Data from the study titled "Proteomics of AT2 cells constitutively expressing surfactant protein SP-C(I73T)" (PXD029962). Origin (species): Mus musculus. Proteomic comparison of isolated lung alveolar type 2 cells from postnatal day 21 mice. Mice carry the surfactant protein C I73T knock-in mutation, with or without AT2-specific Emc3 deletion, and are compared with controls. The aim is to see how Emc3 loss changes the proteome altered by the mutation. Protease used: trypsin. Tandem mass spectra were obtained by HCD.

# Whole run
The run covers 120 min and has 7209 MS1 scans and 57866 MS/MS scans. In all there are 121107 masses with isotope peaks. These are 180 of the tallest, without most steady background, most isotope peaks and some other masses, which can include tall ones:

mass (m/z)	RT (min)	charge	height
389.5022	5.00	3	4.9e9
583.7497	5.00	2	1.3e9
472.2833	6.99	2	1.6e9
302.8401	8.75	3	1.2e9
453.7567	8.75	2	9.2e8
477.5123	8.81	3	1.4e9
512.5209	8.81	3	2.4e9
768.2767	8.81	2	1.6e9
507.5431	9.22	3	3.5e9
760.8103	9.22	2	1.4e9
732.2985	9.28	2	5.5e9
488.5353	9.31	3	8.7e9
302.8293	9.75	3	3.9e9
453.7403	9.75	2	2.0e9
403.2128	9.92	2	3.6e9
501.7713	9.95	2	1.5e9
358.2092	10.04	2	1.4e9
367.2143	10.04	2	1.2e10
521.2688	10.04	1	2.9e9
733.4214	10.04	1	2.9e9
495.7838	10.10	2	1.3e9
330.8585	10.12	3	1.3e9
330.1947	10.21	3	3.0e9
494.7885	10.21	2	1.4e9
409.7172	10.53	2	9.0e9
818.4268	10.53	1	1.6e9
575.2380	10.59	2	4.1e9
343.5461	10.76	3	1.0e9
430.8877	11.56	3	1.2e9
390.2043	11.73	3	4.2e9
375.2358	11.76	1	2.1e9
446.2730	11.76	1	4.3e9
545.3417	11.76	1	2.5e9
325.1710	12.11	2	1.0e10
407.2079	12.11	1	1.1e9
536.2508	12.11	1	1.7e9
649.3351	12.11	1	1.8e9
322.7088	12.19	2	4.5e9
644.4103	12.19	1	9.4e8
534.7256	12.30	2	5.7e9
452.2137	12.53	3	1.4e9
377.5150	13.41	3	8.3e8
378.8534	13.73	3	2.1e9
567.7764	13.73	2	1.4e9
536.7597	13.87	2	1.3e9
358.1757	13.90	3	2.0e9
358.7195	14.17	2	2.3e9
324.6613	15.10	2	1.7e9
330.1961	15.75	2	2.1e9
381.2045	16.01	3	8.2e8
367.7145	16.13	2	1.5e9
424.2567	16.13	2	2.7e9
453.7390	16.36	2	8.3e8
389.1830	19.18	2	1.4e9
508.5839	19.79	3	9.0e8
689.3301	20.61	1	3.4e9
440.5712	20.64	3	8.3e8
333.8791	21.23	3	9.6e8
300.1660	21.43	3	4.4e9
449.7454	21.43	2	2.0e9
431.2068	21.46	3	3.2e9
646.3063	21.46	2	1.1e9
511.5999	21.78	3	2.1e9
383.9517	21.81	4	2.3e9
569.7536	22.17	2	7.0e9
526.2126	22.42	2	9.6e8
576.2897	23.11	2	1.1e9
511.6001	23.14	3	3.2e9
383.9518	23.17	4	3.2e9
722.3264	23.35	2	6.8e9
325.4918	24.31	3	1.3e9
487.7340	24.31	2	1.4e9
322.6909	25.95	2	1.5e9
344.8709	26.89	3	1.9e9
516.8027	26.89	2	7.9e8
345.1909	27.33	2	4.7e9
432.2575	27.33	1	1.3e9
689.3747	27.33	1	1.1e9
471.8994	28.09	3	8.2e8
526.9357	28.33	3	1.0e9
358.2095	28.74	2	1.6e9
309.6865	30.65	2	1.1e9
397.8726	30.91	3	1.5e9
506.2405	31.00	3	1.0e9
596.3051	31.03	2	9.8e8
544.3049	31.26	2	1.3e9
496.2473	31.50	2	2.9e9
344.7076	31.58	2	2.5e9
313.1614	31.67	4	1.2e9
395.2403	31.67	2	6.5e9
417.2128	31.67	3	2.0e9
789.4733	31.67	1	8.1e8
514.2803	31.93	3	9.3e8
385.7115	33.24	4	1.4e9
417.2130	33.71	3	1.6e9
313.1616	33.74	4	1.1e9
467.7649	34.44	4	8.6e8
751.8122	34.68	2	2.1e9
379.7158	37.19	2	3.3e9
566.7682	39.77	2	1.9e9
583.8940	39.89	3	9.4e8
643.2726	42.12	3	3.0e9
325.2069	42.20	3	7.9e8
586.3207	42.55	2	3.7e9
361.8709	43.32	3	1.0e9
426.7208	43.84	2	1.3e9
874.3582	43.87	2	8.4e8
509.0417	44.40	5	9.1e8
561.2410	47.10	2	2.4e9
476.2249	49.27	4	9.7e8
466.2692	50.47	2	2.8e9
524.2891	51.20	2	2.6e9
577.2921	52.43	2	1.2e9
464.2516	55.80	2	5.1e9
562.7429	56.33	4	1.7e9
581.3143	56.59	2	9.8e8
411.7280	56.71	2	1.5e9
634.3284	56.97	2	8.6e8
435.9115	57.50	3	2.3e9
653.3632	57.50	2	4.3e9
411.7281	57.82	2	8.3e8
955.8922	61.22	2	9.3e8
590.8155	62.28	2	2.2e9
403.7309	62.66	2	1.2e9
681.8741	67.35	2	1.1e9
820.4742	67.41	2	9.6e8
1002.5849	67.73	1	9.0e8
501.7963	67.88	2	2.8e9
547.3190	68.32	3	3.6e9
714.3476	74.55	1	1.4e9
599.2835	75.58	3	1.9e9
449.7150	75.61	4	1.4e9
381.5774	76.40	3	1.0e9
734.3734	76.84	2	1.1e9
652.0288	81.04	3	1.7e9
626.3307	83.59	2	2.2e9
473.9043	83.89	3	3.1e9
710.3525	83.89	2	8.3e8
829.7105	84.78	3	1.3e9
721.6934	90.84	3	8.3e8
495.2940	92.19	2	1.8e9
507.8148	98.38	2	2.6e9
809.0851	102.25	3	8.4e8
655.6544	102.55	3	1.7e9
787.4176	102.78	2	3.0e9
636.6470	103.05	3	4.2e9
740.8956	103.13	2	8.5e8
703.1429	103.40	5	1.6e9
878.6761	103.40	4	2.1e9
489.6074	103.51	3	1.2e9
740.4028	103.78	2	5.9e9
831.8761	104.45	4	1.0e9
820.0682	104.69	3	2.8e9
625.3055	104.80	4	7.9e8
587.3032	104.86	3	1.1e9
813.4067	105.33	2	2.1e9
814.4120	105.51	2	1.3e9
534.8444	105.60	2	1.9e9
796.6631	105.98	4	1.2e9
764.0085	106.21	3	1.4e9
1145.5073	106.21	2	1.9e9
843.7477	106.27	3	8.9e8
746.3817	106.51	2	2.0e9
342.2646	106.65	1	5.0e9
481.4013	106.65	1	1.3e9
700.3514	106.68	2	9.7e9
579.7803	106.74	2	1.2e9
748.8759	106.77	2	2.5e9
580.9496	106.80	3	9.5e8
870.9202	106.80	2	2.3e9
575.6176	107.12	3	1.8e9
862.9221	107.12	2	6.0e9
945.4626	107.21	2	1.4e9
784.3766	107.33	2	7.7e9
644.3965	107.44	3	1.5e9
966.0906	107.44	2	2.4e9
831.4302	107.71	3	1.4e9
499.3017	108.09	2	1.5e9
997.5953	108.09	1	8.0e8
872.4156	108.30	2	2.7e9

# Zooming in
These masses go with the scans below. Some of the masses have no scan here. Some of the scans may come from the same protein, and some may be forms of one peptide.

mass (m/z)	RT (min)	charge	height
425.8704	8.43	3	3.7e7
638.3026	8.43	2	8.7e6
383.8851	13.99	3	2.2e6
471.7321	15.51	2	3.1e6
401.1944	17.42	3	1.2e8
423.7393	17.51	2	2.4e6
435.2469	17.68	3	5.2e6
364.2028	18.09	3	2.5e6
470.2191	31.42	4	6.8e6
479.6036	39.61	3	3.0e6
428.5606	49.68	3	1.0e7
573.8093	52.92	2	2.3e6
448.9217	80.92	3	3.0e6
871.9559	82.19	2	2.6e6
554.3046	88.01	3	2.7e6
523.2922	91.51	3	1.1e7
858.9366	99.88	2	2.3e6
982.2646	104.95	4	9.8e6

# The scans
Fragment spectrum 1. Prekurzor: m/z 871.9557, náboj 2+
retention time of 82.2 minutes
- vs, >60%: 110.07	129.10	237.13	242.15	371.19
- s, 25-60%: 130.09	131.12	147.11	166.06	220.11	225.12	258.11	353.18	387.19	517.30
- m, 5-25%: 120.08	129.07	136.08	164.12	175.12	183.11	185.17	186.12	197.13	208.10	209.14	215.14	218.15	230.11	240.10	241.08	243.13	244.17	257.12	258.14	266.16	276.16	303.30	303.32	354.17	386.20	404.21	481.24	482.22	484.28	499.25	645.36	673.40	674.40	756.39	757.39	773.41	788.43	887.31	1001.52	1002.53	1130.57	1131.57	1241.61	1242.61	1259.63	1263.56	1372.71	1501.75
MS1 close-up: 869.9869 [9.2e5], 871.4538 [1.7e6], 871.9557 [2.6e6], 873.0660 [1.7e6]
Leading candidate: IQELQ[Deamidated]EEVQQLQEK [uncertain, 60%]; else IQELQEEVQQLQEK with an M+1 precursor [outside chance, 30%]
Deamidation and a 13C precursor both add about 1 Da.
Source protein: Centrosomal protein of 135 kDa (Cep135, Q6P5D4)
Peak annotations for the leading candidate: 129.10 -> y1-H2O; 130.09 -> y1-NH3; 147.11 -> y1; 215.14 -> EL-CO internal; 225.12 -> b2-NH3; 230.11 -> QE-CO internal; 240.10 -> QE-H2O internal; 242.15 -> b2; 243.13 -> EL internal; 257.12 -> QQ internal; 258.11 -> QE internal; 258.14 -> y2-H2O; 276.16 -> y2; 353.18 -> b3-H2O; 354.17 -> b3-NH3; 371.19 -> b3; 386.20 -> y3-H2O; 387.19 -> y3-NH3; 404.21 -> y3; 484.28 -> b4; 499.25 -> QLQE internal; 517.30 -> y4; 645.36 -> y5; 756.39 -> y6-NH3; 773.41 -> y6; 1001.52 -> y8; 1002.53 -> y8 isotope; 1130.57 -> y9; 1241.61 -> y10-H2O; 1242.61 -> y10-H2O isotope; 1501.75 -> y12

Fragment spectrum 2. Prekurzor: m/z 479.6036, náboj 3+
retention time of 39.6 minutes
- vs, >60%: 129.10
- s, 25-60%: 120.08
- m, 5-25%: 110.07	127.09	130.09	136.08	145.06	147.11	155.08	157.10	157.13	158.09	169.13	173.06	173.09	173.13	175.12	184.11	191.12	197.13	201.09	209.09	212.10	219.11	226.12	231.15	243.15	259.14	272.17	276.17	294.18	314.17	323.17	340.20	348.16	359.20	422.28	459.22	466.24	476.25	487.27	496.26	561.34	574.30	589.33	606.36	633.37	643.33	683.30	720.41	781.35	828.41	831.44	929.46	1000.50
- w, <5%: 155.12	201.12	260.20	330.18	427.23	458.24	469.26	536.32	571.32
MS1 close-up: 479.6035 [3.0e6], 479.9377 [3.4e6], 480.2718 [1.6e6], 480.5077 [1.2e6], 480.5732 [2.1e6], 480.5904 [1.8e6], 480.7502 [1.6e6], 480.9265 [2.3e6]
Leading candidate: KFAELQSPNKFK [secure, 99%]
Source protein: Cytosolic non-specific dipeptidase (Cndp2, Q9D1A2)
Peak annotations: 120.08 -> F immonium; 129.10 -> y1-H2O; 130.09 -> y1-NH3; 147.11 -> y1; 259.14 -> b2-NH3; 276.17 -> b2; 294.18 -> y2; 314.17 -> AEL internal; 330.18 -> b3-NH3; 340.20 -> PNK internal; 348.16 -> FAE internal; 359.20 -> b6++; 422.28 -> y3; 427.23 -> SPNK internal; 458.24 -> b4-H2O; 459.22 -> b4-NH3; 476.25 -> b4; 487.27 -> PNKF internal; 536.32 -> y4; 561.34 -> a5; 571.32 -> b5-H2O; 589.33 -> b5; 633.37 -> y5; 720.41 -> y6; 831.44 -> y7-NH3

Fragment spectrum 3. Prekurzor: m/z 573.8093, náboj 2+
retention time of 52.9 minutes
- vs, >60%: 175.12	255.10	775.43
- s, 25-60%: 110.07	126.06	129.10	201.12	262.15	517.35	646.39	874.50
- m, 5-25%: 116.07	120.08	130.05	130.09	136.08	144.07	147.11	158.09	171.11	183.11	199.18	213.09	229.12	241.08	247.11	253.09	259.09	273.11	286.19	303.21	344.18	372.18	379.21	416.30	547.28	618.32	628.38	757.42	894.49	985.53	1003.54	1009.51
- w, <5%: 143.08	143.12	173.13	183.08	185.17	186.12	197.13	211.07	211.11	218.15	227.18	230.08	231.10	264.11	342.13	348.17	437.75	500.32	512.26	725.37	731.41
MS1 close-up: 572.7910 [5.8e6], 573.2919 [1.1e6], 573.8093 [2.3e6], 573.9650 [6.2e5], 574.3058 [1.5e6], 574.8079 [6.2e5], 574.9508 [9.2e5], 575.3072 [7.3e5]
Leading candidate: [Acetyl]-TEVEETLKR [probable, 90%]
Source protein: Dynein light chain roadblock-type 2 (Dynlrb2, Q9DAJ5)
Peak annotations: 116.07 -> a1; 144.07 -> b1; 158.09 -> y1-NH3; 175.12 -> y1; 201.12 -> EV-CO internal; 211.11 -> EV-H2O internal; 213.09 -> ET-H2O internal; 229.12 -> EV internal; 231.10 -> ET internal; 241.08 -> EE-H2O internal; 255.10 -> b2-H2O; 259.09 -> EE internal; 273.11 -> b2; 286.19 -> y2-NH3; 303.21 -> y2; 344.18 -> a3; 372.18 -> b3; 379.21 -> y6-H2O++; 416.30 -> y3; 437.75 -> y7++; 500.32 -> y4-NH3; 517.35 -> y4; 628.38 -> y5-H2O; 646.39 -> y5; 757.42 -> y6-H2O; 775.43 -> y6; 874.50 -> y7; 985.53 -> y8-H2O; 1003.54 -> y8

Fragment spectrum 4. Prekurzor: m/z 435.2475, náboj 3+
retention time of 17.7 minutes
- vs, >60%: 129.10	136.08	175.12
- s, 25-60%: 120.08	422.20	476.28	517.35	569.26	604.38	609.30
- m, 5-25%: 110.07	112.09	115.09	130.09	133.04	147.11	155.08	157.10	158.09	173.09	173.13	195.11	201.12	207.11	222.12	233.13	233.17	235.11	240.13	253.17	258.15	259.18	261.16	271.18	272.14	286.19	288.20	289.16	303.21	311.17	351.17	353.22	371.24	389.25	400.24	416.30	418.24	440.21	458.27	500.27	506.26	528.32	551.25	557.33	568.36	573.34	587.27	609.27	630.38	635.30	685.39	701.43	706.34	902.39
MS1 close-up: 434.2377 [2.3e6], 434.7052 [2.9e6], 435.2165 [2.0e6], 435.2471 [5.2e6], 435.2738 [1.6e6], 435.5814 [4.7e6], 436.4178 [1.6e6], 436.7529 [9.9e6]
Leading candidate: EAKEELSTLRK [probable, 95%]
Source protein: Centrosomal protein of 135 kDa (Cep135, Q6P5D4)
Peak annotations: 112.09 -> R-NH3 immonium; 129.10 -> y1-H2O; 130.09 -> y1-NH3; 147.11 -> y1; 173.09 -> a2; 259.18 -> y4++; 286.19 -> y2-NH3; 303.21 -> y2; 311.17 -> b3-H2O; 371.24 -> TLR internal; 416.30 -> y3; 440.21 -> b4-H2O; 458.27 -> STLR internal; 500.27 -> KEEL internal; 517.35 -> y4; 569.26 -> b5-H2O; 587.27 -> b5; 604.38 -> y5

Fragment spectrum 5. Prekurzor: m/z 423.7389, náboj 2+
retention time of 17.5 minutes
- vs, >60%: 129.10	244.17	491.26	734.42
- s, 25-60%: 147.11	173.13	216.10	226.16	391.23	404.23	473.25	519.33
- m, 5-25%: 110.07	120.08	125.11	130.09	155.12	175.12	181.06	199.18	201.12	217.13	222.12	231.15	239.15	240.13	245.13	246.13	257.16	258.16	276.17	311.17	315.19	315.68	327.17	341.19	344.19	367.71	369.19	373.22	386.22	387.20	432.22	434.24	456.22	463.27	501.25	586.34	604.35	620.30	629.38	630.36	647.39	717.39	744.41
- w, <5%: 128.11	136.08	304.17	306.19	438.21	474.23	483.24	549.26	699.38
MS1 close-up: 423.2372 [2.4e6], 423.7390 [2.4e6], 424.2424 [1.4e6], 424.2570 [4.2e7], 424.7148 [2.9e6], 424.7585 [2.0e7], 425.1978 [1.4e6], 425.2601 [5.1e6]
Leading candidate: no confident match
Some peaks fit a peptide that may have been co-isolated: LSQKFPK, charge 2, m/z 424.26; its peaks: 147.11 -> y1; 201.12 -> b2; 244.17 -> y2; 391.23 -> y3; 519.33 -> y4; 604.35 -> b5; 647.39 -> y5; 734.42 -> y6

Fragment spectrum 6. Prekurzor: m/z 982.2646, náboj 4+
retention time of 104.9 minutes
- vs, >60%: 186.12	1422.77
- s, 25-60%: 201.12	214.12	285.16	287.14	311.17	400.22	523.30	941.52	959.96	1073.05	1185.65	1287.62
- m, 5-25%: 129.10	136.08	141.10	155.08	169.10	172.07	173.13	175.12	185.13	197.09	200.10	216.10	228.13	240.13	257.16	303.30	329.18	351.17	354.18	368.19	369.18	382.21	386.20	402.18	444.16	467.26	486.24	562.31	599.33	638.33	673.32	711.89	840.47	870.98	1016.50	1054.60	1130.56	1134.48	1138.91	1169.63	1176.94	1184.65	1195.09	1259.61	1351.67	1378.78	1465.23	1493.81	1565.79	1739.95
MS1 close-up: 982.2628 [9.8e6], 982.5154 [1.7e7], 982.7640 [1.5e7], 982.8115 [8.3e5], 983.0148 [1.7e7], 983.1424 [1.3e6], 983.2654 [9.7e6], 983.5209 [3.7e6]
Leading candidate: LSQALGNITVVQKGEQDLISNGQQVLVC[Carbamidomethyl]NQEGSSRR [probable, 90%]
Source protein: ATP-dependent (S)-NAD(P)H-hydrate dehydratase (Naxd, Q9CZ42)
Peak annotations: 169.10 -> y4+++; 173.13 -> a2; 175.12 -> y1; 201.12 -> b2; 285.16 -> LGN internal; 287.14 -> SQA internal; 311.17 -> b3-H2O; 329.18 -> b3; 382.21 -> b4-H2O; 386.20 -> GNIT internal; 400.22 -> b4; 562.31 -> y5; 959.96 -> y17++; 1016.50 -> y18++; 1073.05 -> y19++; 1130.56 -> y20++; 1287.62 -> y23++; 1351.67 -> y24++; 1465.23 -> y26++

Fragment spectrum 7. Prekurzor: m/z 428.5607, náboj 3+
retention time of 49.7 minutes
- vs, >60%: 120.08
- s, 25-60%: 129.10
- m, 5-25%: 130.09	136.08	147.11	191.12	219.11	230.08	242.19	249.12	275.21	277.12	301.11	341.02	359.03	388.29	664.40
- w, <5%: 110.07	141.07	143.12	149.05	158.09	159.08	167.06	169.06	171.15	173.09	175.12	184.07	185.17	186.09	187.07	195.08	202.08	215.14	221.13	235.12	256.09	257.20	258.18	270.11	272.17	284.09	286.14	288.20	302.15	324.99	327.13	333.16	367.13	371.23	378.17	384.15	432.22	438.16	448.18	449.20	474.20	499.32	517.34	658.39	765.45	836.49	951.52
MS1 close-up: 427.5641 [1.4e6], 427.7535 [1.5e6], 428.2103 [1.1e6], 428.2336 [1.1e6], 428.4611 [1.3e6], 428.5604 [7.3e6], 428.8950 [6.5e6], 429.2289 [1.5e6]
Leading candidate: unassigned

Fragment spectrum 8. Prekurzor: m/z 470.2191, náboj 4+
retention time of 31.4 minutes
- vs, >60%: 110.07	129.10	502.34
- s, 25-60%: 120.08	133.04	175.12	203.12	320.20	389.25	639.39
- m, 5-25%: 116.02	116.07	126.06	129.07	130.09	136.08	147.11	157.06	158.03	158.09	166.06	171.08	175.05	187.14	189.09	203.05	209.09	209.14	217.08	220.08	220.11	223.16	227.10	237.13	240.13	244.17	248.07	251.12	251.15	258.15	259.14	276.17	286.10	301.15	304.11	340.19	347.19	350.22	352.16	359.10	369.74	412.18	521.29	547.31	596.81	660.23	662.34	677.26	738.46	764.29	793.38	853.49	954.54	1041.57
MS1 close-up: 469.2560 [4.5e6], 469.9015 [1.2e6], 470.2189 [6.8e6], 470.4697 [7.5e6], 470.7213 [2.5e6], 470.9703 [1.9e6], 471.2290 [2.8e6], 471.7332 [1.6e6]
Leading candidate: C[Carbamidomethyl]SEKGDC[Carbamidomethyl]STDVHLITR [secure, 99%]
Source protein: Centrosomal protein of 135 kDa (Cep135, Q6P5D4)
Peak annotations: 110.07 -> H immonium; 133.04 -> a1; 158.09 -> y1-NH3; 171.08 -> ST-H2O internal; 175.12 -> y1; 189.09 -> ST internal; 209.14 -> VH-CO internal; 217.08 -> SE internal; 220.08 -> a2; 223.16 -> HL-CO internal; 237.13 -> VH internal; 240.13 -> EK-H2O internal; 248.07 -> b2; 251.15 -> HL internal; 258.15 -> EK internal; 259.14 -> y2-NH3; 276.17 -> y2; 286.10 -> STD-H2O internal; 301.15 -> KGD internal; 304.11 -> STD internal; 320.20 -> y5++; 350.22 -> VHL internal; 352.16 -> DVH internal; 359.10 -> b3-H2O; 369.74 -> y6++; 389.25 -> y3; 502.34 -> y4; 521.29 -> y9++; 639.39 -> y5; 660.23 -> b6-NH3; 677.26 -> b6; 738.46 -> y6; 853.49 -> y7; 954.54 -> y8; 1041.57 -> y9

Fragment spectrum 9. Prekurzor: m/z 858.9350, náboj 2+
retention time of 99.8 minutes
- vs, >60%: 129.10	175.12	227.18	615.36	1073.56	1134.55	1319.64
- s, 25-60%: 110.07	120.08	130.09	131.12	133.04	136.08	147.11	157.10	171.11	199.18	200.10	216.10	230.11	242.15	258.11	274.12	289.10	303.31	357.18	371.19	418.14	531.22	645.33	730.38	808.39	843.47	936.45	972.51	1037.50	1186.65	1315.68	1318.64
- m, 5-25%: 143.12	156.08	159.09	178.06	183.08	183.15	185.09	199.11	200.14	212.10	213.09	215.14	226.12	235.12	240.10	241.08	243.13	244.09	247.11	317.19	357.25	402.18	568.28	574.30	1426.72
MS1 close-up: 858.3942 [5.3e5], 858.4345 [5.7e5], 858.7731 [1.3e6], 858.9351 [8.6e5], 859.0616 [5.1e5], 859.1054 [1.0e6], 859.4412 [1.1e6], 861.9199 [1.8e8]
Leading candidate: LC[Carbamidomethyl]QELTEIDQLAQR [secure, 99%]
Source protein: Centrosomal protein of 135 kDa (Cep135, Q6P5D4)
Peak annotations: 133.04 -> C(cam) immonium; 175.12 -> y1; 274.12 -> b2; 357.18 -> IDQ internal; 371.19 -> QEL internal; 402.18 -> b3; 418.14 -> C[Carbamidomethyl]QE internal; 531.22 -> b4; 615.36 -> y5; 730.38 -> y6; 843.47 -> y7; 972.51 -> y8; 1073.56 -> y9; 1186.65 -> y10; 1315.68 -> y11; 1426.72 -> y12-NH3

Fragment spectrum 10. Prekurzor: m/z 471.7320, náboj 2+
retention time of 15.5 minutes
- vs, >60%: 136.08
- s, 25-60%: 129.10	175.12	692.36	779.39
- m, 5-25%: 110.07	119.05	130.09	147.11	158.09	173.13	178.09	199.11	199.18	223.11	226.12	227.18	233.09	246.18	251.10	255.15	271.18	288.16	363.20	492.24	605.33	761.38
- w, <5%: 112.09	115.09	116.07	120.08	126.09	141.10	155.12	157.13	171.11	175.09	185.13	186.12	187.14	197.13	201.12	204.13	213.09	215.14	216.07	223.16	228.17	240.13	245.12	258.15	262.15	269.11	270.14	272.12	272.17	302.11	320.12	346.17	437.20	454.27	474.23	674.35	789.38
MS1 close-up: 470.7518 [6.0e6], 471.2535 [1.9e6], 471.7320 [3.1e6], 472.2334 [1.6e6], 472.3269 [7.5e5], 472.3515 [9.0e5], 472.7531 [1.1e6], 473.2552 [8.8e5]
Leading candidate: YSSLETSR [secure, 99%]
Source protein: Geranylgeranyl transferase type-1 subunit beta (Pggt1b, Q8BUY9)
Peak annotations: 112.09 -> R-NH3 immonium; 136.08 -> Y immonium; 158.09 -> y1-NH3; 173.13 -> SL-CO internal; 175.12 -> y1; 201.12 -> SL internal; 223.11 -> a2; 233.09 -> b2-H2O; 245.12 -> y2-NH3; 251.10 -> b2; 262.15 -> y2; 270.14 -> SSL-H2O internal; 288.16 -> SSL internal; 320.12 -> b3-H2O; 346.17 -> y3-NH3; 363.20 -> y3; 474.23 -> y4-H2O; 492.24 -> y4; 605.33 -> y5; 674.35 -> y6-H2O; 692.36 -> y6; 761.38 -> y7-H2O; 779.39 -> y7

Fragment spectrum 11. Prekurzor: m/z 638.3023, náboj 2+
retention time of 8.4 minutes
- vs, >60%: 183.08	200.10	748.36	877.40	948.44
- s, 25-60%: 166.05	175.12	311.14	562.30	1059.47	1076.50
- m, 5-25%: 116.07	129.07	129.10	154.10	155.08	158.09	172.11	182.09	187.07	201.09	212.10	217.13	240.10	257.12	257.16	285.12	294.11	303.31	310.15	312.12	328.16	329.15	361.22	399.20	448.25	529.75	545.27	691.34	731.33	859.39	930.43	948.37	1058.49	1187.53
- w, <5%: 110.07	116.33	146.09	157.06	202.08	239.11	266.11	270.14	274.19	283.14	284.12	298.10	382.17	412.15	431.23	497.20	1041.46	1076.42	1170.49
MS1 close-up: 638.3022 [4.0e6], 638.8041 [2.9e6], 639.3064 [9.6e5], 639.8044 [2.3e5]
Leading candidate: AQQAEGENSSVR [secure, 99%]
Source protein: Centrosomal protein of 135 kDa (Cep135, Q6P5D4)
Peak annotations: 158.09 -> y1-NH3; 172.11 -> a2; 175.12 -> y1; 182.09 -> b2-H2O; 183.08 -> b2-NH3; 187.07 -> EG internal; 200.10 -> b2; 201.09 -> AE internal; 202.08 -> NS internal; 257.12 -> QQ internal; 257.16 -> y2-NH3; 274.19 -> y2; 310.15 -> b3-H2O; 311.14 -> b3-NH3; 328.16 -> b3; 329.15 -> QAE internal; 361.22 -> y3; 382.17 -> b4-NH3; 399.20 -> b4; 431.23 -> y4-NH3; 448.25 -> y4; 529.75 -> y10-H2O++; 545.27 -> y5-NH3; 562.30 -> y5; 691.34 -> y6; 731.33 -> y7-NH3; 748.36 -> y7; 859.39 -> y8-H2O; 877.40 -> y8; 930.43 -> y9-H2O; 948.44 -> y9; 1058.49 -> y10-H2O; 1059.47 -> y10-NH3; 1076.50 -> y10; 1187.53 -> y11-NH3

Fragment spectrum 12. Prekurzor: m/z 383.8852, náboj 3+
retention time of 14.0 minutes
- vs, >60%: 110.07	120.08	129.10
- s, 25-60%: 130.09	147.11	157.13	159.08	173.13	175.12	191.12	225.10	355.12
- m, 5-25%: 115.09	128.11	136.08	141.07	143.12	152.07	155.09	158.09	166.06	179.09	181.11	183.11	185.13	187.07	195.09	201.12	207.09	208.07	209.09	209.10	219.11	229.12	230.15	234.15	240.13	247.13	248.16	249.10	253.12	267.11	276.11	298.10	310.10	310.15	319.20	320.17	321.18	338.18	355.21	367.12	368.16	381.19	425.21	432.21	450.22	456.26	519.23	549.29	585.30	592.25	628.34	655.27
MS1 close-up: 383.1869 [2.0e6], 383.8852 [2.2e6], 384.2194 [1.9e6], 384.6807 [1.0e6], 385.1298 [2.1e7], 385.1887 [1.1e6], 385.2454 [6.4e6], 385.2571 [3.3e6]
Leading candidate: ALSLHTAHATK [secure, 99%]
Source protein: ATP-dependent (S)-NAD(P)H-hydrate dehydratase (Naxd, Q9CZ42)
Peak annotations: 110.07 -> H immonium; 129.10 -> y1-H2O; 130.09 -> y1-NH3; 147.11 -> y1; 157.13 -> a2; 185.13 -> b2; 230.15 -> y2-H2O; 248.16 -> y2; 310.15 -> HTA internal; 319.20 -> y3; 320.17 -> SLH-H2O internal; 338.18 -> SLH internal; 381.19 -> TAHA internal; 456.26 -> y4; 628.34 -> y6

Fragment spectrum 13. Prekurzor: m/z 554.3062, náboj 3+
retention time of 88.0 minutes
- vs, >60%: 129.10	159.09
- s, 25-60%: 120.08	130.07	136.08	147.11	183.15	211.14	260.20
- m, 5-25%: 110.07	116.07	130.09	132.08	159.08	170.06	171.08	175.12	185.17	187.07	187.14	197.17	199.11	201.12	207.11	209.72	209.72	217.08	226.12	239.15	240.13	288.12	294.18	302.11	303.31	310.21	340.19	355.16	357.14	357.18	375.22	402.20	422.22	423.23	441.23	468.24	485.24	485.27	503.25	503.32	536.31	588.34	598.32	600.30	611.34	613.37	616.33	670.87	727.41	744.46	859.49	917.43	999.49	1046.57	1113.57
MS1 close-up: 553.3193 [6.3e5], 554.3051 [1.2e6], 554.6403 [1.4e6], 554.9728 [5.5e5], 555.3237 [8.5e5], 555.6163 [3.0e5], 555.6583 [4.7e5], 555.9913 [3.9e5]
Leading candidate: KSADTLWDIQKDLK [secure, 99%]
Source protein: L-lactate dehydrogenase B chain (Ldhb, P16125)
Peak annotations: 129.10 -> y1-H2O; 130.09 -> y1-NH3; 147.11 -> y1; 159.09 -> W immonium; 199.11 -> b2-NH3; 260.20 -> y2; 288.12 -> ADT internal; 357.18 -> DIQ internal; 375.22 -> y3; 402.20 -> b4; 485.24 -> b5-H2O; 485.27 -> DIQK internal; 503.25 -> b5; 503.32 -> y4; 588.34 -> a6; 598.32 -> b6-H2O; 613.37 -> y5-H2O; 616.33 -> b6; 744.46 -> y6; 859.49 -> y7; 917.43 -> b8

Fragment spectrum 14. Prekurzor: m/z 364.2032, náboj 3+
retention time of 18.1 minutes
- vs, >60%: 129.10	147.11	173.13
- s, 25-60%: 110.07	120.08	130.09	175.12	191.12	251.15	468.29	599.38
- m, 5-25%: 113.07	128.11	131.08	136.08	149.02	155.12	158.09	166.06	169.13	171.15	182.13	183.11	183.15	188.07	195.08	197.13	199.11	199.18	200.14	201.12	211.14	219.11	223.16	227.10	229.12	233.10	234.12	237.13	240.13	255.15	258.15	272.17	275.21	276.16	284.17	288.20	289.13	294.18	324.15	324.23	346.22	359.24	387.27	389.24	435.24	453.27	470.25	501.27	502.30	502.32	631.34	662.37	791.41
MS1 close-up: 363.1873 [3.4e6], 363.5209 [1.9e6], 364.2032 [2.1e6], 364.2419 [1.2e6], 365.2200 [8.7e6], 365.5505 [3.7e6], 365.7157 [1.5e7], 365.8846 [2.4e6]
Leading candidate: TVVENIC[Carbamidomethyl]KK [secure, 99%]
Source protein: Nuclear pore complex protein Nup107 (Nup107, Q8BH74)
Peak annotations: 129.10 -> y1-H2O; 130.09 -> y1-NH3; 147.11 -> y1; 173.13 -> a2; 183.11 -> b2-H2O; 201.12 -> b2; 275.21 -> y2; 435.24 -> y3; 662.37 -> y5; 791.41 -> y6

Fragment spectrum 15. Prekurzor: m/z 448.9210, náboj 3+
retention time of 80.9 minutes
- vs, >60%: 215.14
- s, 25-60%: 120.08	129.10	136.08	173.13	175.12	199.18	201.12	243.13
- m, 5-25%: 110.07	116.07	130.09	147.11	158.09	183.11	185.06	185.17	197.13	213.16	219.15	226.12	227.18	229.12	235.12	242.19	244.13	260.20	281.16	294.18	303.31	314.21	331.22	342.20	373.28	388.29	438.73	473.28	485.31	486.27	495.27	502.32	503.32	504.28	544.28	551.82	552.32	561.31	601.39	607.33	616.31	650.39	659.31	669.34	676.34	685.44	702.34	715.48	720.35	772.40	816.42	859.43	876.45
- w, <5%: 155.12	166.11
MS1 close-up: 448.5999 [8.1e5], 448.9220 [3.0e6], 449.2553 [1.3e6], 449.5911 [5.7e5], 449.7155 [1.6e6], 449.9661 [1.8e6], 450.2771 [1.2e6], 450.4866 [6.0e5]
Leading candidate: LELLSIDTERR [secure, 99%]
Source protein: Centrosomal protein of 135 kDa (Cep135, Q6P5D4)
Peak annotations: 158.09 -> y1-NH3; 166.11 -> y2++; 175.12 -> y1; 215.14 -> a2; 243.13 -> b2; 281.16 -> y4++; 314.21 -> LLS internal; 331.22 -> y2; 438.73 -> y7++; 486.27 -> y8-H2O++; 495.27 -> y8++; 544.28 -> y4-NH3; 551.82 -> y9++; 561.31 -> y4; 607.33 -> y10-H2O++; 659.31 -> y5-NH3; 676.34 -> y5; 772.40 -> y6-NH3; 859.43 -> y7-NH3; 876.45 -> y7

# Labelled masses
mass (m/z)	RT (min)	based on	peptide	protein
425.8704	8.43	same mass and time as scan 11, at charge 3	AQQAEGENSSVR	Cep135
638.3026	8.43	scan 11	AQQAEGENSSVR	Cep135
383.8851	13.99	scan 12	ALSLHTAHATK	Naxd
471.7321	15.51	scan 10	YSSLETSR	Pggt1b
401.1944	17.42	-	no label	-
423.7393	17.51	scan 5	no label	-
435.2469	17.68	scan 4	EAKEELSTLRK	Cep135
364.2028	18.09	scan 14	TVVENIC[Carbamidomethyl]KK	Nup107
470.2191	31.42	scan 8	C[Carbamidomethyl]SEKGDC[Carbamidomethyl]STDVHLITR	Cep135
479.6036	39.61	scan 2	KFAELQSPNKFK	Cndp2
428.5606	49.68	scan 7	no label	-
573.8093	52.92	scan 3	[Acetyl]-TEVEETLKR	Dynlrb2
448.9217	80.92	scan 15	LELLSIDTERR	Cep135
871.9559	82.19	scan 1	IQELQ[Deamidated]EEVQQLQEK (uncertain)	Cep135
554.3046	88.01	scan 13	KSADTLWDIQKDLK	Ldhb
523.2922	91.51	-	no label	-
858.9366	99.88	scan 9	LC[Carbamidomethyl]QELTEIDQLAQR	Cep135
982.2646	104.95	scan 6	LSQALGNITVVQKGEQDLISNGQQVLVC[Carbamidomethyl]NQEGSSRR	Naxd

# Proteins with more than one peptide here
- Scans 1, 4, 8, 9, 11 and 15: 6 peptides of Centrosomal protein of 135 kDa (Cep135, Q6P5D4). These scans cover residues 206-219, 315-328, 488-503, 542-552 and 897-919 of its 1140 residues.
- Scans 6 and 12: 2 peptides of ATP-dependent (S)-NAD(P)H-hydrate dehydratase (Naxd, Q9CZ42). These scans cover residues 34-44 and 230-265 of its 343 residues.